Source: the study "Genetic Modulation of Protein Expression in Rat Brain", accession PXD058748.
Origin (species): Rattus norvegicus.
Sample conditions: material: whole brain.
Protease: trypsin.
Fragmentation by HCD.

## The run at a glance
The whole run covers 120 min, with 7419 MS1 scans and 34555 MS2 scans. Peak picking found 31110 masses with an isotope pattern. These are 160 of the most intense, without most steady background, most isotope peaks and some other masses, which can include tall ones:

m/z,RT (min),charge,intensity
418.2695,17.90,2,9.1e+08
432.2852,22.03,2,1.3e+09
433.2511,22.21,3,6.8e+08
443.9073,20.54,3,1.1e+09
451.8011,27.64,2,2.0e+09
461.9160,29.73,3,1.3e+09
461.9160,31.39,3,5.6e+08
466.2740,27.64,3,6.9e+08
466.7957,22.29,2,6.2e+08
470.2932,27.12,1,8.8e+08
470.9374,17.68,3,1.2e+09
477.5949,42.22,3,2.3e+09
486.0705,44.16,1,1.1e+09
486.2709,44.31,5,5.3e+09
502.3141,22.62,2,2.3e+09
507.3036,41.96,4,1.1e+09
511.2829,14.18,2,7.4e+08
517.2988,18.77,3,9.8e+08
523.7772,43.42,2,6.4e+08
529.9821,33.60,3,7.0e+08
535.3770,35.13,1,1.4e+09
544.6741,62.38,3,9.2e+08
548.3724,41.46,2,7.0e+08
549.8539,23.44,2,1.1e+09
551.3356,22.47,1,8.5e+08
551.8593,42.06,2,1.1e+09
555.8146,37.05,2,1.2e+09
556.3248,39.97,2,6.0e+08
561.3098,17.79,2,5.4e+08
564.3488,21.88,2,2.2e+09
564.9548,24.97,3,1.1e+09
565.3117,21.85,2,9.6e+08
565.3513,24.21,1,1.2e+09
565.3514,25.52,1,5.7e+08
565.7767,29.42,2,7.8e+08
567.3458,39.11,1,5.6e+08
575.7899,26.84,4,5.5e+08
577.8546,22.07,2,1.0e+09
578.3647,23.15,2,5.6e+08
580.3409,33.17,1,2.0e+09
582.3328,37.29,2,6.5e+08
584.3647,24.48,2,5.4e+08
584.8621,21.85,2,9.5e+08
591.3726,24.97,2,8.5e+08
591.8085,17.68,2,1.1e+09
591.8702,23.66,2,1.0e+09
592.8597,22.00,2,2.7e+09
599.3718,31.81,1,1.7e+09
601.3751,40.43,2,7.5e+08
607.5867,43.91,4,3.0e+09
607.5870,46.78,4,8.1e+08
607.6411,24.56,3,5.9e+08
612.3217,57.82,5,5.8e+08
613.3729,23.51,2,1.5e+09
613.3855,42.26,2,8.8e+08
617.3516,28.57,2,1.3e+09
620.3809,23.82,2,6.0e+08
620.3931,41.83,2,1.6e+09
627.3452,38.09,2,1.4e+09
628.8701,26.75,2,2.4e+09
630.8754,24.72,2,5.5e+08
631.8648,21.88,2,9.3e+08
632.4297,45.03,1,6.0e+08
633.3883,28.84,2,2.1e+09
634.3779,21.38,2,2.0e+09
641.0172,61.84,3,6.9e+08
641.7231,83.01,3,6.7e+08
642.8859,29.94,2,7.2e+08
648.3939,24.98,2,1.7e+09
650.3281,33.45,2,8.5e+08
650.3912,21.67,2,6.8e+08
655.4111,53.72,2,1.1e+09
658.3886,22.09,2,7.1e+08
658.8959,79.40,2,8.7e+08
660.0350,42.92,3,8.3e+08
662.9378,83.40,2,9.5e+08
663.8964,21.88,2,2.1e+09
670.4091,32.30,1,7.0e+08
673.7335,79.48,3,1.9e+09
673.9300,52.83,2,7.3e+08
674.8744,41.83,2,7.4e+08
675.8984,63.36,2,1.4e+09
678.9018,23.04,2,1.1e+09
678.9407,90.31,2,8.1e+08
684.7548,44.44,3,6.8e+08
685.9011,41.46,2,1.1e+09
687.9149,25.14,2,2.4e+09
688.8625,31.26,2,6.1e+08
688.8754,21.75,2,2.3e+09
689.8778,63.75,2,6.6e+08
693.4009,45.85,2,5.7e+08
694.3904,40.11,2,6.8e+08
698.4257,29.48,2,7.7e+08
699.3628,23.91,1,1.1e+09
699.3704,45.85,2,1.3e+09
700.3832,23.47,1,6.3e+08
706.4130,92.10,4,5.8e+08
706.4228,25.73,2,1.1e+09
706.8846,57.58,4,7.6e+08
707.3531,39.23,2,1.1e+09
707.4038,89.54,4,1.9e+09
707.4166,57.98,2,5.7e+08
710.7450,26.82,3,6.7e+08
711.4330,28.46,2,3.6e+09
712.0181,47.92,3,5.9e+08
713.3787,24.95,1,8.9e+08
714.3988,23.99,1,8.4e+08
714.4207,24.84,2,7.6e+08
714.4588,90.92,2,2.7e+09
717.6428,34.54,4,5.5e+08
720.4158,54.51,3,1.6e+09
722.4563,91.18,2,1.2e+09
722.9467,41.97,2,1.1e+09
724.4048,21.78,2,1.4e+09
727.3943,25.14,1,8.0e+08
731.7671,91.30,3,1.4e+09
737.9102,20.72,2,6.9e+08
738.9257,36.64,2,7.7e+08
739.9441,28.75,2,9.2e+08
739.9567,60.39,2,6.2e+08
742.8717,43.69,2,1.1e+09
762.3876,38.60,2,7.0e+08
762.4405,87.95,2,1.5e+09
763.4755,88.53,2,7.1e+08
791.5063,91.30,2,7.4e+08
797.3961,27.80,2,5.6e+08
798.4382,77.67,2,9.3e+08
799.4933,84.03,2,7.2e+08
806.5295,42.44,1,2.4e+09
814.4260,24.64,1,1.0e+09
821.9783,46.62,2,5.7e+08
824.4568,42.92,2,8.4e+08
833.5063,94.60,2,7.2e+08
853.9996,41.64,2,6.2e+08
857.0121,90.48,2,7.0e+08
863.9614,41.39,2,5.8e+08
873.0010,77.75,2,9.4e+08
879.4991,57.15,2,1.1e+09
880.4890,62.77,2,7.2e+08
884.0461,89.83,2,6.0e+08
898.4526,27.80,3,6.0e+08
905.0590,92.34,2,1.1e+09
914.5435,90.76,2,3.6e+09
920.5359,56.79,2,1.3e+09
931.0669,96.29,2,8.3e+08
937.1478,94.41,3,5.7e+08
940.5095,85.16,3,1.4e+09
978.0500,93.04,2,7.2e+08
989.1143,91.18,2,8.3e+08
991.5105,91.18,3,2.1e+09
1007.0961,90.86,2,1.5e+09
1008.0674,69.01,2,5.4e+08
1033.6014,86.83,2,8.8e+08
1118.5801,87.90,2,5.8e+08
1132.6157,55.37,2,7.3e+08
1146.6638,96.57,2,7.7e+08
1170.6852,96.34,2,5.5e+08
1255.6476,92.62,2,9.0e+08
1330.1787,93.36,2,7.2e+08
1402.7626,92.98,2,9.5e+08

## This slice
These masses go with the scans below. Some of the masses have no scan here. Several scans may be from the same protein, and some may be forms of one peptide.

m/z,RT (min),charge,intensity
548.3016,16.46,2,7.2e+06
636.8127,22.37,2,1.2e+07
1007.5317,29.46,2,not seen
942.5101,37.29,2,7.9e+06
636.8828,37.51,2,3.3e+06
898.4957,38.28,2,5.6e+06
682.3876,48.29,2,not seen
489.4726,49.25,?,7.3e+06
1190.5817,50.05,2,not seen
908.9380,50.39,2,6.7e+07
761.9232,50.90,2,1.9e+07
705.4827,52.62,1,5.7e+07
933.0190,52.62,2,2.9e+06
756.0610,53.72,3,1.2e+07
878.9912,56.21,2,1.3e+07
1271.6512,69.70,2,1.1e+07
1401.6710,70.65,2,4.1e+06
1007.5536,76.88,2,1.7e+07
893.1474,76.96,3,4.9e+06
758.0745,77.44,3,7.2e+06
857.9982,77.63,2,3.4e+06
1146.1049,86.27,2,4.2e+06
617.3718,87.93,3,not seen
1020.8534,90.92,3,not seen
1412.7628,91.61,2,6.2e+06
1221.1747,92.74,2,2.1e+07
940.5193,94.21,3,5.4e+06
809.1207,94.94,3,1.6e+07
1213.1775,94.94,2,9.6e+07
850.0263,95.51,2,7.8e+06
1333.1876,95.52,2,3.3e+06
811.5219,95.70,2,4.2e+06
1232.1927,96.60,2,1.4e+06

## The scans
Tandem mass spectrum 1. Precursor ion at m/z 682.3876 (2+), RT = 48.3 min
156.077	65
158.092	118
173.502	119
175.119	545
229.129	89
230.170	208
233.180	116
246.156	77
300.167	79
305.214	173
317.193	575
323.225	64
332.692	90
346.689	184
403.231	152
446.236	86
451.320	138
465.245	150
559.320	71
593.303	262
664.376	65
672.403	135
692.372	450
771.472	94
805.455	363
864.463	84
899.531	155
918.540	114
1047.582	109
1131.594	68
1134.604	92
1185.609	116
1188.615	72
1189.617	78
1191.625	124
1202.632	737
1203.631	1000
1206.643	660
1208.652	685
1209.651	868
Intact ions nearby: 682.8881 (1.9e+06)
Peptide call: (+304.21)-C(+57.02)QVLLEAAR (secure)
Fragment annotation:
158.092: y1-NH3
175.119: y1
229.129: y2-NH3
246.156: y2
300.167: y3-NH3
305.214: cleaved tag
317.193: y3
446.236: y4
465.245: b1
559.320: y5
593.303: b2
664.376: a3
672.403: y6
692.372: b3
771.472: y7
805.455: b4
899.531: y8
918.540: b5
1047.582: b6

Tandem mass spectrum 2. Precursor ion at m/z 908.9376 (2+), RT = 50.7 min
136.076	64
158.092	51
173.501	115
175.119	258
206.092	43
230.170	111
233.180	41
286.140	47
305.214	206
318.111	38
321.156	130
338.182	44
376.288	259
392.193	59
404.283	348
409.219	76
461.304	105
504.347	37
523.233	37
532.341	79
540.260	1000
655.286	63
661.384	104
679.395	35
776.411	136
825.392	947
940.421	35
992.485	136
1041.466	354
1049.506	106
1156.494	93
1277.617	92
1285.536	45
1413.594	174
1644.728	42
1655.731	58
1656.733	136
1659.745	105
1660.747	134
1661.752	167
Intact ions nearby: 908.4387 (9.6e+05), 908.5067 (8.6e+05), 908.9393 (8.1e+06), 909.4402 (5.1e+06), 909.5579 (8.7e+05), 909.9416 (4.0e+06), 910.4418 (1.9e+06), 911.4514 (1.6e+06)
Peptide call: (+304.21)-VGAEDTDGIDMAYR (secure)
Fragment annotation:
136.076: immonium Y
158.092: y1-NH3
175.119: y1
286.140: int(DGI)
305.214: cleaved tag
318.111: int(DMA)
321.156: y2-NH3
338.182: y2
376.288: a1
392.193: y3-NH3
404.283: b1
409.219: y3
461.304: b2
504.347: a3
523.233: y4-NH3
532.341: b3
540.260: y4
655.286: y5
661.384: b4
776.411: b5
825.392: y7
940.421: y8
992.485: b7
1041.466: y9
1049.506: b8
1156.494: y10
1277.617: b10
1285.536: y11
1413.594: y13

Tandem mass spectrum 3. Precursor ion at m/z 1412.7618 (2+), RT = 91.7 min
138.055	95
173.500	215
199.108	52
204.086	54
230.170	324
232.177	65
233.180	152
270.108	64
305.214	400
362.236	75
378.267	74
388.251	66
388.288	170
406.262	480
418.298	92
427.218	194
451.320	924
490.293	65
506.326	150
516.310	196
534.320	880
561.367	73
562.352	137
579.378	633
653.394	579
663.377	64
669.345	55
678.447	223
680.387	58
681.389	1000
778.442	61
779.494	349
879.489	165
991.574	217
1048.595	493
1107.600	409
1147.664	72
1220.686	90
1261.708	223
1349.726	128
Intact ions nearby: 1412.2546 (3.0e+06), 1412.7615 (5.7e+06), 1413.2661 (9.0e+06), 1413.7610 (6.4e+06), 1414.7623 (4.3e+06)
Peptide call: (+304.21)-TQFPTLDIEVDGGVGPDTVQK(+304.21) (secure)
Fragment annotation:
199.108: int(PT)
270.108: int(GPD)
305.214: cleaved tag
378.267: a1
406.262: b1
427.218: int(PTLD)
451.320: y1
506.326: a2
516.310: b2-H2O
534.320: b2
561.367: y2-H2O
562.352: y2-NH3
579.378: y2
653.394: a3
663.377: b3-H2O
669.345: int(PTLDIE)
678.447: y3
681.389: b3
778.442: b4
779.494: y4
879.489: b5
991.574: y6
1048.595: y7
1107.600: b7
1147.664: y8
1220.686: b8
1261.708: y10
1349.726: b9

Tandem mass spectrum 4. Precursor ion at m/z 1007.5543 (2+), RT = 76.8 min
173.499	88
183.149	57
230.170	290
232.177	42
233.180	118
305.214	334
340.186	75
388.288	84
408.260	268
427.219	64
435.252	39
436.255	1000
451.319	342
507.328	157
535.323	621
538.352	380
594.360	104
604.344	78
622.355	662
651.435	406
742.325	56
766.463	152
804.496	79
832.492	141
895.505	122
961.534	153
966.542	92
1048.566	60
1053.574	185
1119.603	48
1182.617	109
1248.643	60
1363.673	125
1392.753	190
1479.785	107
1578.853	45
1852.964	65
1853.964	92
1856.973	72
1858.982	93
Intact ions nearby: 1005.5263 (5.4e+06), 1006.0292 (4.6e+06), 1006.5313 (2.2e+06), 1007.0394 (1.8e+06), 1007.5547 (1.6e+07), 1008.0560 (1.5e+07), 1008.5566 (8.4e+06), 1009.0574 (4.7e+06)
Peptide call: (+304.21)-MVSPIESAEDLSK(+304.21) (secure)
Fragment annotation:
305.214: cleaved tag
340.186: int(PIE)
408.260: a1
427.219: int(SPIE)
436.255: b1
451.319: y1
507.328: a2
535.323: b2
538.352: y2
594.360: a3
604.344: b3-H2O
622.355: b3
651.435: y3
766.463: y4
804.496: a5
832.492: b5
895.505: y5
961.534: b6
966.542: y6
1048.566: b7
1053.574: y7
1119.603: b8
1182.617: y8
1248.643: b9
1363.673: b10
1392.753: y10
1479.785: y11
1578.853: y12

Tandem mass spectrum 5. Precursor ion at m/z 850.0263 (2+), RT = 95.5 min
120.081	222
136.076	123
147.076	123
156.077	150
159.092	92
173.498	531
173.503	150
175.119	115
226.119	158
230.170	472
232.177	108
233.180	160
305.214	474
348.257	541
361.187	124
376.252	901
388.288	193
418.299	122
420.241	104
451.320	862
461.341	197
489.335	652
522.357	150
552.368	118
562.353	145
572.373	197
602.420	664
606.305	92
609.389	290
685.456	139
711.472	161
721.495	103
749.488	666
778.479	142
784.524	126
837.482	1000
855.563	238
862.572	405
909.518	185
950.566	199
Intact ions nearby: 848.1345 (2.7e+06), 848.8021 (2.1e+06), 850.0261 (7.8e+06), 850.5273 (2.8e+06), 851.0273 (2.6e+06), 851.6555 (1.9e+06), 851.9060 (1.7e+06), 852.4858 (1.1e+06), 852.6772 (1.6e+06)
Peptide call: (+304.21)-AILFLPMSAK(+304.21) (secure)
Fragment annotation:
120.081: immonium F
305.214: cleaved tag
348.257: a1
376.252: b1
451.320: y1
461.341: a2
489.335: b2
522.357: y2
602.420: b3
609.389: y3
721.495: a4
749.488: b4
837.482: y5
862.572: b5
950.566: y6

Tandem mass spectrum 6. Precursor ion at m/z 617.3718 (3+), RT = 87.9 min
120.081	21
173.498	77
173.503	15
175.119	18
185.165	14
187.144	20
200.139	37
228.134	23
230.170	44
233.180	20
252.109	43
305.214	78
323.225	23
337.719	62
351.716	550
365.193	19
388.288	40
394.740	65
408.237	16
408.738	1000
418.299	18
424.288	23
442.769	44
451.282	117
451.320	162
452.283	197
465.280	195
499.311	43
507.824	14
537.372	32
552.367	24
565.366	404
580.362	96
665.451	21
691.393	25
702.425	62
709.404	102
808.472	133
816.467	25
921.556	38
Peptide call: (+304.21)-FLHNLIVEEK(+304.21) (secure)
Fragment annotation:
120.081: immonium F
200.139: int(NL-CO)
228.134: int(NL)
252.109: int(HN)
305.214: cleaved tag
351.716: b3++
365.193: int(LHN)
408.738: b4++
424.288: a1
451.320: y1
452.283: b1
465.280: b5++
537.372: a2
565.366: b2
580.362: y2
691.393: y3-H2O
702.425: b3
709.404: y3
808.472: y4
816.467: b4
921.556: y5

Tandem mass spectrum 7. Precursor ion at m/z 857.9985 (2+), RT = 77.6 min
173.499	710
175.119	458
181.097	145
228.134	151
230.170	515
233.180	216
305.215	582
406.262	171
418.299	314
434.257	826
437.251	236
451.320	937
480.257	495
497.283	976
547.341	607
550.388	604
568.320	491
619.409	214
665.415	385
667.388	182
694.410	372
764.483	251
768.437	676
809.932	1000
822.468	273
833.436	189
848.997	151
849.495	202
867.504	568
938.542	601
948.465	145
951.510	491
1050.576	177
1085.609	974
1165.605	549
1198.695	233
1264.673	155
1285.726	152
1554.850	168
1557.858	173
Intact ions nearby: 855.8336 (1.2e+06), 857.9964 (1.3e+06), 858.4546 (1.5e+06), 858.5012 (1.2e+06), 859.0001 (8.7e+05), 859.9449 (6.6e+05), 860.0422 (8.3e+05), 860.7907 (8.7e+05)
Peptide call: (+304.21)-ELFQEVDVK(+304.21) (secure)
Fragment annotation:
305.215: cleaved tag
406.262: a1
434.257: b1
451.320: y1
547.341: b2
550.388: y2
665.415: y3
694.410: b3
764.483: y4
822.468: b4
848.997: precursor-H2O++
849.495: precursor-H2O++ 13C
951.510: b5
1050.576: b6
1165.605: b7
1264.673: b8

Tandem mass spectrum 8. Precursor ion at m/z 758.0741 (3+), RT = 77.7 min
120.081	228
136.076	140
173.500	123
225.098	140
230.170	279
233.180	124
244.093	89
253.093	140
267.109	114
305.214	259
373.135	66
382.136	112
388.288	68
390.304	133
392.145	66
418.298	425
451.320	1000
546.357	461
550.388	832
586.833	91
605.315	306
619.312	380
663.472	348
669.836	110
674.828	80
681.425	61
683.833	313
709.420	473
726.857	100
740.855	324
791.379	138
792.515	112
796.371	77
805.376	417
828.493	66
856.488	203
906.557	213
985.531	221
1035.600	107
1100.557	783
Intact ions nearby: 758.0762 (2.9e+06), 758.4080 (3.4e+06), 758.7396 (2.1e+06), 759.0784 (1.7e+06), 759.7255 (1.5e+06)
Peptide call: (+304.21)-LQYFEDHENEIVK(+304.21) (secure)
Fragment annotation:
120.081: immonium F
136.076: immonium Y
225.098: int(DH-CO)
244.093: int(EN)
253.093: int(DH)
267.109: int(HE)
305.214: cleaved tag
373.135: int(ENE)
382.136: int(EDH)
390.304: a1
392.145: int(FED)
418.298: b1
451.320: y1
546.357: b2
550.388: y2
586.833: y7++
619.312: b7++
663.472: y3
674.828: b8-H2O++
681.425: a3
683.833: b8++
709.420: b3
740.855: b9++
792.515: y4
796.371: b10-H2O++
805.376: b10++
828.493: a4
856.488: b4
906.557: y5
985.531: b5
1035.600: y6
1100.557: b6

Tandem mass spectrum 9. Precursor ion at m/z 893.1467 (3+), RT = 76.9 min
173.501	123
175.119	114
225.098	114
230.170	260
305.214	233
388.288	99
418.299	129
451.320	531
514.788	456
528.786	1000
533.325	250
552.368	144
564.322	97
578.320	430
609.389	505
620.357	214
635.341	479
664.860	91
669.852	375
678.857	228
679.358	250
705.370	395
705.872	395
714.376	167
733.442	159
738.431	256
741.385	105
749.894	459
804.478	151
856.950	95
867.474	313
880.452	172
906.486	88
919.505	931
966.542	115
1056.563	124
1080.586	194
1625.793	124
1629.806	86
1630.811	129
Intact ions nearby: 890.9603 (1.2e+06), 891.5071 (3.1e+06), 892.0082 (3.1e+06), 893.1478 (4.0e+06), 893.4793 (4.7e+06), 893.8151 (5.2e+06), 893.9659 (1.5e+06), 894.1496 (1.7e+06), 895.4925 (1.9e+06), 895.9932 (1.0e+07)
Peptide call: (+304.21)-IDSIADHVNSAAVNVEEGTK(+304.21) (secure)
Fragment annotation:
305.214: cleaved tag
418.299: b1
451.320: y1
528.786: b7++
533.325: b2
552.368: y2
578.320: b8++
609.389: y3
620.357: b3
635.341: b9++
669.852: b10-H2O++
678.857: b10++
679.358: b10++ 13C
705.370: b11-H2O++
705.872: b11-H2O++ 13C
714.376: b11++
733.442: b4
738.431: y4
741.385: b12-NH3++
749.894: b12++
804.478: b5
867.474: y5
919.505: b6
966.542: y6
1056.563: b7
1080.586: y7

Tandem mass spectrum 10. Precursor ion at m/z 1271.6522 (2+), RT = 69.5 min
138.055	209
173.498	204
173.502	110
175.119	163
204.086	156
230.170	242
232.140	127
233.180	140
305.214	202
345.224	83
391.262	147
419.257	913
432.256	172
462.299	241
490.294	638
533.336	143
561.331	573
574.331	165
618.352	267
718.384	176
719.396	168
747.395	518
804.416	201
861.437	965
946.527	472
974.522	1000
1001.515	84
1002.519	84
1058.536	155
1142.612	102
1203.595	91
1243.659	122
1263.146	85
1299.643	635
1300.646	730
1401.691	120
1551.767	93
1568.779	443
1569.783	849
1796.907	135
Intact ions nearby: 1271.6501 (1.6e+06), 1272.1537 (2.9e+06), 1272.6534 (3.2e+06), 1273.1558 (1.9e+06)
Peptide call: (+304.21)-NAAGEGGLPATPGSGPWGSAASLGR (secure)
Fragment annotation:
175.119: y1
232.140: y2
305.214: cleaved tag
345.224: y3
391.262: a1
419.257: b1
432.256: y4
462.299: a2
490.294: b2
533.336: a3
561.331: b3
574.331: y6
618.352: b4
718.384: y8
719.396: a5
747.395: b5
804.416: b6
861.437: b7
946.527: a8
974.522: b8
1001.515: y10
1002.519: y10 13C
1058.536: y11
1142.612: b10
1243.659: b11
1263.146: precursor-NH3++
1299.643: y14
1300.646: y14 13C
1551.767: y17-NH3
1568.779: y17

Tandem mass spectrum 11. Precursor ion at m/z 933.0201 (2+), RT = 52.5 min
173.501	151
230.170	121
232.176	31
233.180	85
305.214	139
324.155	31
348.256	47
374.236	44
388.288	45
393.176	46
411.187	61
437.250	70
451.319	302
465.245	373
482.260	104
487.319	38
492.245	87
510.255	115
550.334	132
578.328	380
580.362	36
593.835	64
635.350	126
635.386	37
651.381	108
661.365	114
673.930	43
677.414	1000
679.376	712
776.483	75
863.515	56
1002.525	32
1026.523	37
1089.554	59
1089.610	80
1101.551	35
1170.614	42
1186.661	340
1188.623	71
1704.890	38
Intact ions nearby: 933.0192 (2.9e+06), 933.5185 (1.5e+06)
Peptide call: (+304.21)-C(+57.02)LTPPESVPEK(+304.21) (secure)
Fragment annotation:
305.214: cleaved tag
324.155: int(PPE)
411.187: int(PPES)
437.250: a1
451.319: y1
465.245: b1
510.255: int(PPESV)
550.334: a2
578.328: b2
580.362: y2
593.835: y8++
635.350: y9-H2O++
651.381: a3
661.365: b3-H2O
677.414: y3
679.376: b3
776.483: y4
863.515: y5
1002.525: b6
1089.554: b7
1089.610: y7
1170.614: b8-H2O
1186.661: y8
1188.623: b8

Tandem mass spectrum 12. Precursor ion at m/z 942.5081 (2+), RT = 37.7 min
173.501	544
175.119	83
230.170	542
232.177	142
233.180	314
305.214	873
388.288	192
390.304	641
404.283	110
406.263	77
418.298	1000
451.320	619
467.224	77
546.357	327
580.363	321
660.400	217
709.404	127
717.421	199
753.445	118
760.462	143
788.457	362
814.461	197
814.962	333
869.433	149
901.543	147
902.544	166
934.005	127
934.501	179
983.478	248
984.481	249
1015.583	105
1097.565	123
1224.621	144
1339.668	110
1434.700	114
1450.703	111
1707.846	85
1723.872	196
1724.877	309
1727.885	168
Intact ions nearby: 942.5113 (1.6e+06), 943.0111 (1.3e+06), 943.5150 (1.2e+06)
Peptide call: (+304.21)-IQNGALNC(+57.02)EEK(+304.21) (secure)
Fragment annotation:
305.214: cleaved tag
390.304: a1
418.298: b1
451.320: y1
546.357: b2
580.363: y2
660.400: b3
709.404: y3
717.421: b4
760.462: a5
788.457: b5
869.433: y4
901.543: b6
902.544: b6 13C
934.005: precursor-NH3++
934.501: precursor-NH3++ 13C
983.478: y5
984.481: y5 13C
1015.583: b7
1224.621: y8

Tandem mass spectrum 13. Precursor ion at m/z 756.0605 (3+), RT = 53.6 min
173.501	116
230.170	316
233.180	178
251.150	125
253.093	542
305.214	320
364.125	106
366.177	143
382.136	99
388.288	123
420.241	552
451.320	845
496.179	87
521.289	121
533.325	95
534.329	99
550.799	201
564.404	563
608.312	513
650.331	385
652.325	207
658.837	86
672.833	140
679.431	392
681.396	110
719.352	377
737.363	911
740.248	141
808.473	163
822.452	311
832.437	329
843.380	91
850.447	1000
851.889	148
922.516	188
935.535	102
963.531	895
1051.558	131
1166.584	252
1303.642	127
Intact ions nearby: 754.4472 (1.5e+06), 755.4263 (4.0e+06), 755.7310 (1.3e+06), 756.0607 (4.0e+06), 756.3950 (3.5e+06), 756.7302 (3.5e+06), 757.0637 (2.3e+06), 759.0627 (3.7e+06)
Peptide call: (+304.21)-DTESLLHDENEDLK(+304.21) (secure)
Fragment annotation:
251.150: int(LH)
253.093: int(HD)
305.214: cleaved tag
364.125: int(HDE-H2O)
366.177: int(LHD)
382.136: int(HDE)
420.241: b1
451.320: y1
496.179: int(HDEN)
521.289: b2
550.799: b7++
564.404: y2
608.312: b8++
650.331: b3
652.325: y8++
672.833: b9++
679.431: y3
719.352: b4-H2O
737.363: b4
808.473: y4
822.452: a5
832.437: b5-H2O
843.380: b12-NH3++
850.447: b5
851.889: b12++
922.516: y5
935.535: a6
963.531: b6
1051.558: y6
1166.584: y7
1303.642: y8

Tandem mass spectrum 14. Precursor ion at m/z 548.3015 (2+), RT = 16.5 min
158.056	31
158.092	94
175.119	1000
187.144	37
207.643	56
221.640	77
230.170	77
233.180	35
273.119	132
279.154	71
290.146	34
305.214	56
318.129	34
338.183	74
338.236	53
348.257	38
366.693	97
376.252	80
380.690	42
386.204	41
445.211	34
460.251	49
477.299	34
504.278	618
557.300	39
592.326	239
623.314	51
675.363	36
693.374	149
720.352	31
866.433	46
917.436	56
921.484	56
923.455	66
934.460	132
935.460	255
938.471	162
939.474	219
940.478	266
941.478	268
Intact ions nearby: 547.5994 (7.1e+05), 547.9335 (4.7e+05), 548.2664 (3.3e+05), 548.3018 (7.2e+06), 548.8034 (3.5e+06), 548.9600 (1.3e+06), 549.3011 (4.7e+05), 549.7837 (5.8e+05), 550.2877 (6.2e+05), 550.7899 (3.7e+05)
Peptide call: (+304.21)-ATDTLDR (secure)
Fragment annotation:
158.092: y1-NH3
175.119: y1
273.119: y2-NH3
290.146: y2
305.214: cleaved tag
318.129: int(TDT)
348.257: a1
376.252: b1
386.204: y3-NH3
477.299: b2
504.278: y4
592.326: b3
675.363: b4-H2O
693.374: b4
720.352: y6
921.484: b6

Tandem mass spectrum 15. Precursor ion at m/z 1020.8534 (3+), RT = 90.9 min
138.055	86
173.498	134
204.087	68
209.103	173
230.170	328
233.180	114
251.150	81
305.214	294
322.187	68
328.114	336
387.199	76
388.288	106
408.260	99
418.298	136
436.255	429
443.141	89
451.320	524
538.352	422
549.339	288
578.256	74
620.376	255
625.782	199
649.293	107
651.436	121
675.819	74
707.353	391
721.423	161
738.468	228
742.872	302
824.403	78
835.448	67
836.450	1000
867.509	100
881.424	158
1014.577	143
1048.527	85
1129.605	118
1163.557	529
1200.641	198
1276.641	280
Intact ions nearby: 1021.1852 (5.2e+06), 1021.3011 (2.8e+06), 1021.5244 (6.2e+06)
Peptide call: (+304.21)-MIATDPDDIHAYNVADFESLSK(+304.21) (secure)
Fragment annotation:
209.103: int(HA)
251.150: int(IH)
305.214: cleaved tag
322.187: int(IHA)
328.114: int(DPD)
408.260: a1
436.255: b1
443.141: int(DPDD)
451.320: y1
538.352: y2
549.339: b2
578.256: int(PDDIH)
620.376: b3
649.293: int(PDDIHA)
651.436: y3
707.353: b10++
721.423: b4
738.468: y4
742.872: b11++
824.403: b12++
836.450: b5
867.509: y5
881.424: b13++
1014.577: y6
1048.527: b7
1129.605: y7
1163.557: b8
1200.641: y8
1276.641: b9

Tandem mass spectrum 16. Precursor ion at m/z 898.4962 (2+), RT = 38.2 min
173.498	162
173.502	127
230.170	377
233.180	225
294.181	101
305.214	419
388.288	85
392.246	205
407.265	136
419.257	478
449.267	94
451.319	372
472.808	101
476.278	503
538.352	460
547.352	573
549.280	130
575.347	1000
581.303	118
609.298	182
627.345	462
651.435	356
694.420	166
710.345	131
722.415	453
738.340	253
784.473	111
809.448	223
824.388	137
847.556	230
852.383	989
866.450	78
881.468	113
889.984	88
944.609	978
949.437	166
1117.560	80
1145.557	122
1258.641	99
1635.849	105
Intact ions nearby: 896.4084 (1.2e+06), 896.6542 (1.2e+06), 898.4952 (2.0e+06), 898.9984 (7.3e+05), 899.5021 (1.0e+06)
Peptide call: (+304.21)-SGC(+57.02)ENPPVISK(+304.21) (secure)
Fragment annotation:
294.181: int(PPV)
305.214: cleaved tag
392.246: b1
407.265: int(PPVI)
449.267: b2
451.319: y1
472.808: y6++
538.352: y2
581.303: a3
609.298: b3
651.435: y3
710.345: a4
738.340: b4
824.388: a5
847.556: y5
852.383: b5
889.984: precursor-NH3++
944.609: y6
949.437: b6
1117.560: a8
1145.557: b8
1258.641: b9

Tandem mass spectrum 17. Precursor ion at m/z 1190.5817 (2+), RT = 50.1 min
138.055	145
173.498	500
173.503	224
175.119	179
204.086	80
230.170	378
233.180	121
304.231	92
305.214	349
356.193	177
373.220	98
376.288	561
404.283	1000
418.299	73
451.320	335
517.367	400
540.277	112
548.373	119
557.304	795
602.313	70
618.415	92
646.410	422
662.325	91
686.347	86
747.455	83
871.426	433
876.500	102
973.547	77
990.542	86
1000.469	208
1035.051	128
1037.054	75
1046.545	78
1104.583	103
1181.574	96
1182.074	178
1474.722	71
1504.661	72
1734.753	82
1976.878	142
Peptide call: (+304.21)-VLETENNFEEGQEPSPTR (secure)
Fragment annotation:
175.119: y1
305.214: cleaved tag
356.193: y3-NH3
373.220: y3
376.288: a1
404.283: b1
517.367: b2
540.277: y5-NH3
557.304: y5
618.415: a3
646.410: b3
686.347: y6
747.455: b4
871.426: y8
876.500: b5
990.542: b6
1000.469: y9
1104.583: b7
1181.574: precursor-H2O++
1182.074: precursor-NH3++
1504.661: y13
1734.753: y15
1976.878: y17

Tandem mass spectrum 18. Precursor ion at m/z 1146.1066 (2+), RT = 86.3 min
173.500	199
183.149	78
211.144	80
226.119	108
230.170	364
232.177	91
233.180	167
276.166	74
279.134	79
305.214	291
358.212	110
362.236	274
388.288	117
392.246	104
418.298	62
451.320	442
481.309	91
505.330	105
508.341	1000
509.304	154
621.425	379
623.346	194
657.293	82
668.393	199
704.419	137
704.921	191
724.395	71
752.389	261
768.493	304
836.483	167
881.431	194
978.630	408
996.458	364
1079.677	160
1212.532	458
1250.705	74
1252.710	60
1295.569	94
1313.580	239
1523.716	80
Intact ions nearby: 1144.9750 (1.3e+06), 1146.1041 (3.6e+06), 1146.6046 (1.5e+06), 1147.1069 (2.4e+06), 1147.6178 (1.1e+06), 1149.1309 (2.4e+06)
Peptide call: (+304.21)-GFNEEDTDTPLFIGK(+304.21) (secure)
Fragment annotation:
183.149: int(PL-CO)
211.144: int(PL)
305.214: cleaved tag
358.212: int(PLF)
362.236: b1
451.320: y1
481.309: a2
508.341: y2
509.304: b2
621.425: y3
623.346: b3
724.395: a4
752.389: b4
768.493: y4
881.431: b5
978.630: y6
996.458: b6
1079.677: y7
1212.532: b8
1295.569: b9-H2O
1313.580: b9
1523.716: b11

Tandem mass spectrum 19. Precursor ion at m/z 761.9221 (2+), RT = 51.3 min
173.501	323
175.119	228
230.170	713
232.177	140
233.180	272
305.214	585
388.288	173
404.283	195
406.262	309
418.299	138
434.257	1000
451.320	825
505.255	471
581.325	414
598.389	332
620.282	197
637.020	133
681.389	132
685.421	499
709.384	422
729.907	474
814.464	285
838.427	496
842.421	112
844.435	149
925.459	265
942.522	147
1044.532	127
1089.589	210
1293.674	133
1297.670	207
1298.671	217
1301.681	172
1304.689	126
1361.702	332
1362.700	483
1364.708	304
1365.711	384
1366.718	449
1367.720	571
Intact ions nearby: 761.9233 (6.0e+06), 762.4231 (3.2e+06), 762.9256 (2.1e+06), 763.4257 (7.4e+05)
Peptide call: (+304.21)-EFQESFK(+304.21) (secure)
Fragment annotation:
305.214: cleaved tag
406.262: a1
434.257: b1
451.320: y1
581.325: b2
598.389: y2
681.389: a3
685.421: y3
709.384: b3
814.464: y4
838.427: b4
925.459: b5
942.522: y5
1089.589: y6

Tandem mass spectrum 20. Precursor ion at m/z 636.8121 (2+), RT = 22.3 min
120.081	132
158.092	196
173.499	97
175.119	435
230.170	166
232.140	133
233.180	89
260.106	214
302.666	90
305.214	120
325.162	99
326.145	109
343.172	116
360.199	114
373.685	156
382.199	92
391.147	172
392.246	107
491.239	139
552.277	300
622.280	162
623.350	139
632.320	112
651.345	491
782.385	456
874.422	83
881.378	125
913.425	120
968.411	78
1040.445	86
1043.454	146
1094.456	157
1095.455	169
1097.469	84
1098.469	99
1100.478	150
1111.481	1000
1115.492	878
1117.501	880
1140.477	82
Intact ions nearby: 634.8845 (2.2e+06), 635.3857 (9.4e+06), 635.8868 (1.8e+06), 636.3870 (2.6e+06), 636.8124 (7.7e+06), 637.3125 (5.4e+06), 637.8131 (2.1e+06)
Peptide call: (+304.21)-SC(+57.02)VMMQGR (secure)
Fragment annotation:
158.092: y1-NH3
175.119: y1
232.140: y2
305.214: cleaved tag
343.172: y3-NH3
360.199: y3
391.147: int(C(+57.02)VM)
392.246: b1
491.239: y4
552.277: b2
622.280: y5
623.350: a3
651.345: b3
782.385: b4
881.378: y7
913.425: b5

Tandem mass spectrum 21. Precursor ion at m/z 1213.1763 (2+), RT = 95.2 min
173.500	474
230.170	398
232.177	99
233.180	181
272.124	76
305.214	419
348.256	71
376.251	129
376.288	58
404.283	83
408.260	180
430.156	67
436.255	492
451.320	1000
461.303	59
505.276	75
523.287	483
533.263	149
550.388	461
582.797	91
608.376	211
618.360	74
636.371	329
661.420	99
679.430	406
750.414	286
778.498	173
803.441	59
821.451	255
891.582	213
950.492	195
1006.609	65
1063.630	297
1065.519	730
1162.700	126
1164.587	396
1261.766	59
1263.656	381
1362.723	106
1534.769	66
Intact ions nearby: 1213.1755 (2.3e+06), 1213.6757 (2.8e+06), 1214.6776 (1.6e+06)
Peptide call: (+304.21)-MSINAEDVVVGDLVEVK(+304.21) (secure)
Fragment annotation:
272.124: int(VGD)
305.214: cleaved tag
408.260: a1
430.156: int(NAED)
436.255: b1
451.320: y1
505.276: b2-H2O
523.287: b2
550.388: y2
608.376: a3
618.360: b3-H2O
636.371: b3
661.420: y3-H2O
679.430: y3
750.414: b4
778.498: y4
803.441: b5-H2O
821.451: b5
891.582: y5
950.492: b6
1006.609: y6
1063.630: y7
1065.519: b7
1162.700: y8
1164.587: b8
1261.766: y9
1263.656: b9
1362.723: b10
1534.769: b12

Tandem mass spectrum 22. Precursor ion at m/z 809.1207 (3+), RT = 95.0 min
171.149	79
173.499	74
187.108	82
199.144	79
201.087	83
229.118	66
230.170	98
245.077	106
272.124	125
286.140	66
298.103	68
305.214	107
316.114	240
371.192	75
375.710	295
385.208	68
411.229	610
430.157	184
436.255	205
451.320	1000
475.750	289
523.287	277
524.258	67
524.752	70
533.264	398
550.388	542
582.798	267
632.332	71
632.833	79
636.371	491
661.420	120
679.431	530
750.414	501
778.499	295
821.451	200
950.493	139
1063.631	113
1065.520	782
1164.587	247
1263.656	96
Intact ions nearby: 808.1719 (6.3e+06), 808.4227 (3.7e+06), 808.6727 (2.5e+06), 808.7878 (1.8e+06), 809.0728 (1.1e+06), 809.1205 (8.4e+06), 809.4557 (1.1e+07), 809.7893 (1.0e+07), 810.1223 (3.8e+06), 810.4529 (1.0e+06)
Same neutral mass as scan 21, at another charge and at about the same time. Shared peaks include scan 21's b7, b8, b9, y1, y2, y3, y4 and y7.
Peptide call: (+304.21)-MSINAEDVVVGDLVEVK(+304.21) (secure)
Fragment annotation:
171.149: int(VV-CO)
199.144: int(VV)
201.087: int(AE)
229.118: int(DL)
245.077: int(ED)
272.124: int(VGD)
286.140: int(GDL)
298.103: int(AED-H2O)
305.214: cleaved tag
316.114: int(AED)
371.192: int(VVGD)
385.208: int(VGDL)
430.157: int(NAED)
436.255: b1
451.320: y1
523.287: b2
550.388: y2
636.371: b3
661.420: y3-H2O
679.431: y3
750.414: b4
778.499: y4
821.451: b5
950.493: b6
1063.631: y7
1065.520: b7
1164.587: b8
1263.656: b9

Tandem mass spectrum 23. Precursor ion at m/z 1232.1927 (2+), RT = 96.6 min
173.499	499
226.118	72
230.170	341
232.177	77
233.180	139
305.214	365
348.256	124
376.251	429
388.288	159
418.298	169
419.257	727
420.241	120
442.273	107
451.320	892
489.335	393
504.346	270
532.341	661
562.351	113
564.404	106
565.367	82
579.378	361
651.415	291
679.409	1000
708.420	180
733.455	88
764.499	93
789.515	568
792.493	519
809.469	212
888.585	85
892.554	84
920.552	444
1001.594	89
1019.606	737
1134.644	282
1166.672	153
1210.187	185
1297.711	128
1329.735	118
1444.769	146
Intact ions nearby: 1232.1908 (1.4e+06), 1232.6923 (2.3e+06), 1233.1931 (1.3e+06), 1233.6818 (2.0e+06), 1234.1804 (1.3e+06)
Peptide call: (+304.21)-NLFIQVDYFPLTEQK(+304.21) (secure)
Fragment annotation:
305.214: cleaved tag
419.257: b1
451.320: y1
504.346: a2
532.341: b2
562.351: y2-NH3
579.378: y2
651.415: a3
679.409: b3
708.420: y3
764.499: a4
792.493: b4
809.469: y4
892.554: a5
920.552: b5
1134.644: b7
1166.672: y7
1297.711: b8
1329.735: y8
1444.769: b9

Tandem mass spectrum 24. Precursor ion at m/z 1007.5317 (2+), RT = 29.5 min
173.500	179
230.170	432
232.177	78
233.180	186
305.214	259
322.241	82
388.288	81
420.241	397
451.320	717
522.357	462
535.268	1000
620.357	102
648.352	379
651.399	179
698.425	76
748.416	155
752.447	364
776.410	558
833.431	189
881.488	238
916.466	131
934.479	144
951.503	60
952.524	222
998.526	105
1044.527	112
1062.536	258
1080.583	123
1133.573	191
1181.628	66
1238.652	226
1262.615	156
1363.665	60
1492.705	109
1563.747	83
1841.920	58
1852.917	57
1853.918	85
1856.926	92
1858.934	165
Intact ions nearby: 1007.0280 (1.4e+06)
Peptide call: (+304.21)-DDLQGTQAETEAK(+304.21) (secure)
Fragment annotation:
305.214: cleaved tag
420.241: b1
451.320: y1
522.357: y2
535.268: b2
620.357: a3
648.352: b3
651.399: y3
748.416: a4
752.447: y4
776.410: b4
833.431: b5
881.488: y5
916.466: b6-H2O
934.479: b6
952.524: y6
998.526: precursor-H2O++
1044.527: b7-H2O
1062.536: b7
1080.583: y7
1133.573: b8
1181.628: y8
1238.652: y9
1262.615: b9
1363.665: b10
1492.705: b11
1563.747: b12

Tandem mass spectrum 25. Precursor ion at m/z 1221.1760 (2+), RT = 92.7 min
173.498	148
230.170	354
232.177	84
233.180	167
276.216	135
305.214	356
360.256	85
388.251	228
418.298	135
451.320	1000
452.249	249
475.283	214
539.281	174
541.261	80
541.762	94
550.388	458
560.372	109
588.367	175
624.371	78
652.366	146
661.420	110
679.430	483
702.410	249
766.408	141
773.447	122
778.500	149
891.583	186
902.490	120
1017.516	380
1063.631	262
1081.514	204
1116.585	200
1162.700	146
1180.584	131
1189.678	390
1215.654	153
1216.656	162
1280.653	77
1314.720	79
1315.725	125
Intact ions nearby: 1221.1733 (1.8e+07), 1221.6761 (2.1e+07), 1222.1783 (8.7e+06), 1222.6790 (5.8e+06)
Against scan 22, this peptide measures about 16.00 Da heavier. Shared peaks include scan 22's y1, y2, y3, y4 and y7. Moved by the same mass: scan 22's b1 to 452.249, b2 to 539.281, b3 to 652.366, b4 to 766.408, b7 to 1081.514.
Peptide call: (+304.21)-M(+15.99)SINAEDVVVGDLVEVK(+304.21) (secure)
Fragment annotation:
305.214: cleaved tag
451.320: y1
452.249: b1
475.283: b2-CH4SO
539.281: b2
550.388: y2
588.367: b3-CH4SO
624.371: a3
652.366: b3
661.420: y3-H2O
679.430: y3
702.410: b4-CH4SO
766.408: b4
773.447: b5-CH4SO
778.500: y4
891.583: y5
902.490: b6-CH4SO
1017.516: b7-CH4SO
1063.631: y7
1081.514: b7
1116.585: b8-CH4SO
1162.700: y8
1180.584: b8
1215.654: b9-CH4SO
1216.656: b9-CH4SO 13C
1314.720: b10-CH4SO
1315.725: b10-CH4SO 13C

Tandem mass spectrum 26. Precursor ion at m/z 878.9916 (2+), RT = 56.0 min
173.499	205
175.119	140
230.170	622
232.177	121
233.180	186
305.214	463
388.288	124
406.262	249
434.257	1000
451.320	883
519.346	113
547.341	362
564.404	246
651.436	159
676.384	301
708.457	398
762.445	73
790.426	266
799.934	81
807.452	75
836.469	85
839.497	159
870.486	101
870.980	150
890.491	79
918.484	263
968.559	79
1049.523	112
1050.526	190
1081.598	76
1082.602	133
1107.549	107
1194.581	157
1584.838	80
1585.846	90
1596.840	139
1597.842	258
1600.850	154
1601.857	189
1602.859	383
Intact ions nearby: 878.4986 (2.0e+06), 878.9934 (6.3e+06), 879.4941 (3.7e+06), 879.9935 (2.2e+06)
Peptide call: (+304.21)-ELENQMGSLK(+304.21) (secure)
Fragment annotation:
305.214: cleaved tag
406.262: a1
434.257: b1
451.320: y1
519.346: a2
547.341: b2
564.404: y2
651.436: y3
676.384: b3
708.457: y4
790.426: b4
839.497: y5
890.491: a5
918.484: b5
1049.523: b6
1081.598: y7

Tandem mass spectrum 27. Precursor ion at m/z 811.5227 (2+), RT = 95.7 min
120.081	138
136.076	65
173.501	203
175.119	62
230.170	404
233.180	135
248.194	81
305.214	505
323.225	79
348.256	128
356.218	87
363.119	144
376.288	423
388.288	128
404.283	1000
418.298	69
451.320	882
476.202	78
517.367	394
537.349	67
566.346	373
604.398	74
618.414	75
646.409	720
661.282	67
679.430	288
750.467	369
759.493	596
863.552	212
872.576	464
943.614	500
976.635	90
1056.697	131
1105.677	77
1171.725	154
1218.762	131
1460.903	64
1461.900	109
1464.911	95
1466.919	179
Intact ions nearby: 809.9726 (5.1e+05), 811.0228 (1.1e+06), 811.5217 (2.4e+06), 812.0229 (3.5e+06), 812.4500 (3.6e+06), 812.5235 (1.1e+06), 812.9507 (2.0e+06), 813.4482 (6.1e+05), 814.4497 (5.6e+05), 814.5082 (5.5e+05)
Peptide call: (+304.21)-VIELLAIDK(+304.21) (secure)
Fragment annotation:
305.214: cleaved tag
356.218: int(IEL)
376.288: a1
404.283: b1
451.320: y1
517.367: b2
566.346: y2
618.414: a3
646.409: b3
679.430: y3
750.467: y4
759.493: b4
863.552: y5
872.576: b5
943.614: b6
976.635: y6
1056.697: b7
1105.677: y7
1171.725: b8
1218.762: y8

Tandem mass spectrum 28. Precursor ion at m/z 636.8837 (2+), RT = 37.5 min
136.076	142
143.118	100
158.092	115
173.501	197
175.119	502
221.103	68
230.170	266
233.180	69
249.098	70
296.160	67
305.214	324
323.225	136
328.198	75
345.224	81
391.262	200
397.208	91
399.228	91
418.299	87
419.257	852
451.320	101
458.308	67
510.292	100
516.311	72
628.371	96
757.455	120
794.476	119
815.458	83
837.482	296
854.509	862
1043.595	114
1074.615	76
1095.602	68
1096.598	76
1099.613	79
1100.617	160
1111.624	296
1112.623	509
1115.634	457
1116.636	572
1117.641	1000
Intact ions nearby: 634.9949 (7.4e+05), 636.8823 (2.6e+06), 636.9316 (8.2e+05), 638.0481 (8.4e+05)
Peptide call: (+304.21)-NPPTTIGLR (secure)
Fragment annotation:
158.092: y1-NH3
175.119: y1
296.160: int(PPT)
305.214: cleaved tag
328.198: y3-NH3
345.224: y3
391.262: a1
397.208: int(PPTT)
419.257: b1
458.308: y4
510.292: int(PPTTI)
516.311: b2
628.371: precursor-NH3++
757.455: y7
815.458: b5
837.482: y8-NH3
854.509: y8

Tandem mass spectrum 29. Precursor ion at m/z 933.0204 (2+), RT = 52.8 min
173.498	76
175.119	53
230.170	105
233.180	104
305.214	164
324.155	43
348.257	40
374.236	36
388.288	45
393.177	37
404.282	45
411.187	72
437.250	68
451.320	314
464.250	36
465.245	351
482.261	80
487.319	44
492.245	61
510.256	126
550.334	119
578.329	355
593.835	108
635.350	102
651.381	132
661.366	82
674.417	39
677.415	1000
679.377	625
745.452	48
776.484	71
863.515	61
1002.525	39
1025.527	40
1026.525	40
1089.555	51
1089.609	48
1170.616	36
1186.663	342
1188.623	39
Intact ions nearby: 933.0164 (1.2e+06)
Same precursor as scan 11 and at about the same time. Shared peaks include that scan's b8, y1, y3, y4, y5, y7, y8 and y8++.
Peptide call: (+304.21)-C(+57.02)LTPPESVPEK(+304.21) (secure)
Fragment annotation:
305.214: cleaved tag
324.155: int(PPE)
411.187: int(PPES)
437.250: a1
451.320: y1
465.245: b1
510.256: int(PPESV)
550.334: a2
578.329: b2
593.835: y8++
635.350: y9-H2O++
651.381: a3
661.366: b3-H2O
677.415: y3
679.377: b3
776.484: y4
863.515: y5
1002.525: b6
1089.555: b7
1089.609: y7
1170.616: b8-H2O
1186.663: y8
1188.623: b8

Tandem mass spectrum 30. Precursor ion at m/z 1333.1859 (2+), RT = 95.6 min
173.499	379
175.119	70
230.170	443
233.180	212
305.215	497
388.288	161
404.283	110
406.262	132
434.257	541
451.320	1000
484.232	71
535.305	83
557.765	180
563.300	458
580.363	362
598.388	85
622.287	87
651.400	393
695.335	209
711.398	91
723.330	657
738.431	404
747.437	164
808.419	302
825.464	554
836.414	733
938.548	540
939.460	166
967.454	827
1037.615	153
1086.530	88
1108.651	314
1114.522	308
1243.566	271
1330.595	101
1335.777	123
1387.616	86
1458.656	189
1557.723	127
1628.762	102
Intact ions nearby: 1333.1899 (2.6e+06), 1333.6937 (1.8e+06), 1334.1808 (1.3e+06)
Peptide call: (+304.21)-EEC(+57.02)LMFESGAVAVLSSAEK(+304.21) (secure)
Fragment annotation:
305.215: cleaved tag
406.262: a1
434.257: b1
451.320: y1
535.305: a2
563.300: b2
580.363: y2
651.400: y3
695.335: a3
723.330: b3
738.431: y4
808.419: a4
825.464: y5
836.414: b4
938.548: y6
939.460: a5
967.454: b5
1037.615: y7
1086.530: a6
1108.651: y8
1114.522: b6
1243.566: b7
1330.595: b8
1335.777: y11
1387.616: b9
1458.656: b10
1557.723: b11
1628.762: b12

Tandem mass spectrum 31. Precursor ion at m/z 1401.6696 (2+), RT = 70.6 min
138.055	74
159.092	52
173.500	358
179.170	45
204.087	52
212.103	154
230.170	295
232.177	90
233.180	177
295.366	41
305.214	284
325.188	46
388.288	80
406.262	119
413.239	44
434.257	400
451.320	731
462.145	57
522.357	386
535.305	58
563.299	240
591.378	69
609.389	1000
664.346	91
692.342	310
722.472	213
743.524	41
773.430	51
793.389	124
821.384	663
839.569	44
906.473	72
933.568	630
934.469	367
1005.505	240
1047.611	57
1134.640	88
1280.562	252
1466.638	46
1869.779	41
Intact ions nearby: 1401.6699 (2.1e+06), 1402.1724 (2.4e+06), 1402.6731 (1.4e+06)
Peptide call: (+304.21)-EEEELAC(+57.02)DWSDSNPNISAK(+304.21) (secure)
Fragment annotation:
159.092: immonium W
212.103: int(NP)
305.214: cleaved tag
325.188: int(PNI)
406.262: a1
434.257: b1
451.320: y1
462.145: int(C(+57.02)DW)
522.357: y2
535.305: a2
563.299: b2
591.378: y3-H2O
609.389: y3
664.346: a3
692.342: b3
722.472: y4
793.389: a4
821.384: b4
906.473: a5
933.568: y6
934.469: b5
1005.505: b6
1047.611: y7
1134.640: y8
1280.562: b8
1466.638: b9
1869.779: b13

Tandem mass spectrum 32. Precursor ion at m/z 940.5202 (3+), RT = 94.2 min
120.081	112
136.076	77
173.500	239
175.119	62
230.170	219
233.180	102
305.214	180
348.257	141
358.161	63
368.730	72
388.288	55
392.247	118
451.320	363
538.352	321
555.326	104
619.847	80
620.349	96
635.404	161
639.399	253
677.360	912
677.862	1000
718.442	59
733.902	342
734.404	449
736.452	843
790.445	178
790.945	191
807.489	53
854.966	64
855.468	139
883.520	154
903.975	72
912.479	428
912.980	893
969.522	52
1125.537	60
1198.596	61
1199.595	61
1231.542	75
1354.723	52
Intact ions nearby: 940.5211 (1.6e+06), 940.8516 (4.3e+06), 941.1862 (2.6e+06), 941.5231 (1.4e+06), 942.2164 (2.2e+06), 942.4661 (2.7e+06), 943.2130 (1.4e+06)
Peptide call: (+304.21)-K(+304.21)NEEEDIIEDLFPTSK(+304.21) (secure)
Fragment annotation:
120.081: immonium F
305.214: cleaved tag
358.161: int(EDI)
368.730: y4++
451.320: y1
538.352: y2
555.326: b4++
619.847: b5++
620.349: b5++ 13C
639.399: y3
677.360: b6++
677.862: b6++ 13C
718.442: y4-H2O
733.902: b7++
734.404: b7++ 13C
736.452: y4
790.445: b8++
790.945: b8++ 13C
854.966: b9++
883.520: y5
903.975: b10-NH3++
912.479: b10++
912.980: b10++ 13C

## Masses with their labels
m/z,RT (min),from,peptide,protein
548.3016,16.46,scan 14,(+304.21)-ATDTLDR,Gfm2
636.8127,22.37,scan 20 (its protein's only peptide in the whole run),(+304.21)-SC(+57.02)VMMQGR,Pnp (rests on one peptide)
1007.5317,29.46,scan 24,(+304.21)-DDLQGTQAETEAK(+304.21),Slmap
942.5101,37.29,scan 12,(+304.21)-IQNGALNC(+57.02)EEK(+304.21),Macf1
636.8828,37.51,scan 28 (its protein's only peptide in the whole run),(+304.21)-NPPTTIGLR,Terf2 (rests on one peptide)
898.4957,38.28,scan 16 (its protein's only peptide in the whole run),(+304.21)-SGC(+57.02)ENPPVISK(+304.21),Tox4 (rests on one peptide)
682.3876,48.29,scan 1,(+304.21)-C(+57.02)QVLLEAAR,Aldh9a1
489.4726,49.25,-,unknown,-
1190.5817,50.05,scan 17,(+304.21)-VLETENNFEEGQEPSPTR,Macf1
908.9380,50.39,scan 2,(+304.21)-VGAEDTDGIDMAYR,Aars1
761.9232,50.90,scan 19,(+304.21)-EFQESFK(+304.21),Macf1
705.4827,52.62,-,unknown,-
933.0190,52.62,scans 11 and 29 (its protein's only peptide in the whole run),(+304.21)-C(+57.02)LTPPESVPEK(+304.21),Galns (rests on one peptide)
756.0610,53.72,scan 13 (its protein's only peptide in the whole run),(+304.21)-DTESLLHDENEDLK(+304.21),Mtrf1l (rests on one peptide)
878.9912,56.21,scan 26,(+304.21)-ELENQMGSLK(+304.21),Slmap
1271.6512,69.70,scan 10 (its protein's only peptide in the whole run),(+304.21)-NAAGEGGLPATPGSGPWGSAASLGR,Prrt3 (rests on one peptide)
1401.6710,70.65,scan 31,(+304.21)-EEEELAC(+57.02)DWSDSNPNISAK(+304.21),Macf1
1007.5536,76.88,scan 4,(+304.21)-MVSPIESAEDLSK(+304.21),Gria2
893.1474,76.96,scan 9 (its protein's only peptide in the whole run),(+304.21)-IDSIADHVNSAAVNVEEGTK(+304.21),Stx17 (rests on one peptide)
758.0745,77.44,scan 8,(+304.21)-LQYFEDHENEIVK(+304.21),Iqgap2
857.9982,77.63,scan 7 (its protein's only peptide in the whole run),(+304.21)-ELFQEVDVK(+304.21),Rnf213 (rests on one peptide)
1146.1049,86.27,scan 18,(+304.21)-GFNEEDTDTPLFIGK(+304.21),Smchd1
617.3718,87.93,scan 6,(+304.21)-FLHNLIVEEK(+304.21),Smchd1
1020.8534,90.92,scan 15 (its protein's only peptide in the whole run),(+304.21)-MIATDPDDIHAYNVADFESLSK(+304.21),Col12a1 (rests on one peptide)
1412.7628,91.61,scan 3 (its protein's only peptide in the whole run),(+304.21)-TQFPTLDIEVDGGVGPDTVQK(+304.21),Rpe (rests on one peptide)
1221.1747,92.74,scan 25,(+304.21)-M(+15.99)SINAEDVVVGDLVEVK(+304.21),Atp1a1
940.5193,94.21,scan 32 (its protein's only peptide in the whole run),(+304.21)-K(+304.21)NEEEDIIEDLFPTSK(+304.21),Xrcc5 (rests on one peptide)
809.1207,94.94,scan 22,(+304.21)-MSINAEDVVVGDLVEVK(+304.21),Atp1a1
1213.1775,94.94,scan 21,(+304.21)-MSINAEDVVVGDLVEVK(+304.21),Atp1a1
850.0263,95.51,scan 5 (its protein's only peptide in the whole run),(+304.21)-AILFLPMSAK(+304.21),Fgf2 (rests on one peptide)
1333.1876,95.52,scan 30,(+304.21)-EEC(+57.02)LMFESGAVAVLSSAEK(+304.21),Synj1
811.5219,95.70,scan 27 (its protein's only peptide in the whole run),(+304.21)-VIELLAIDK(+304.21),Fat2 (rests on one peptide)
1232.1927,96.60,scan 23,(+304.21)-NLFIQVDYFPLTEQK(+304.21),Cntnap1

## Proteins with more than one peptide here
- Scans 6 and 18: 2 peptides of Structural maintenance of chromosomes flexible hinge domain containing 1 (Smchd1, A0A8I6GAU4). These scans cover residues 391-400 and 1629-1643 of its 2092 residues.
- Scans 12, 17, 19 and 31: 4 peptides of Microtubule-actin cross-linking factor 1 (Macf1, D3ZHV2). These scans cover residues 436-446, 700-718, 1882-1899 and 2952-2958 of its 5430 residues.
- Scans 24 and 26: 2 peptides of Sarcolemmal membrane-associated protein (Slmap, P0C219). These scans cover residues 510-522 and 747-756 of its 858 residues.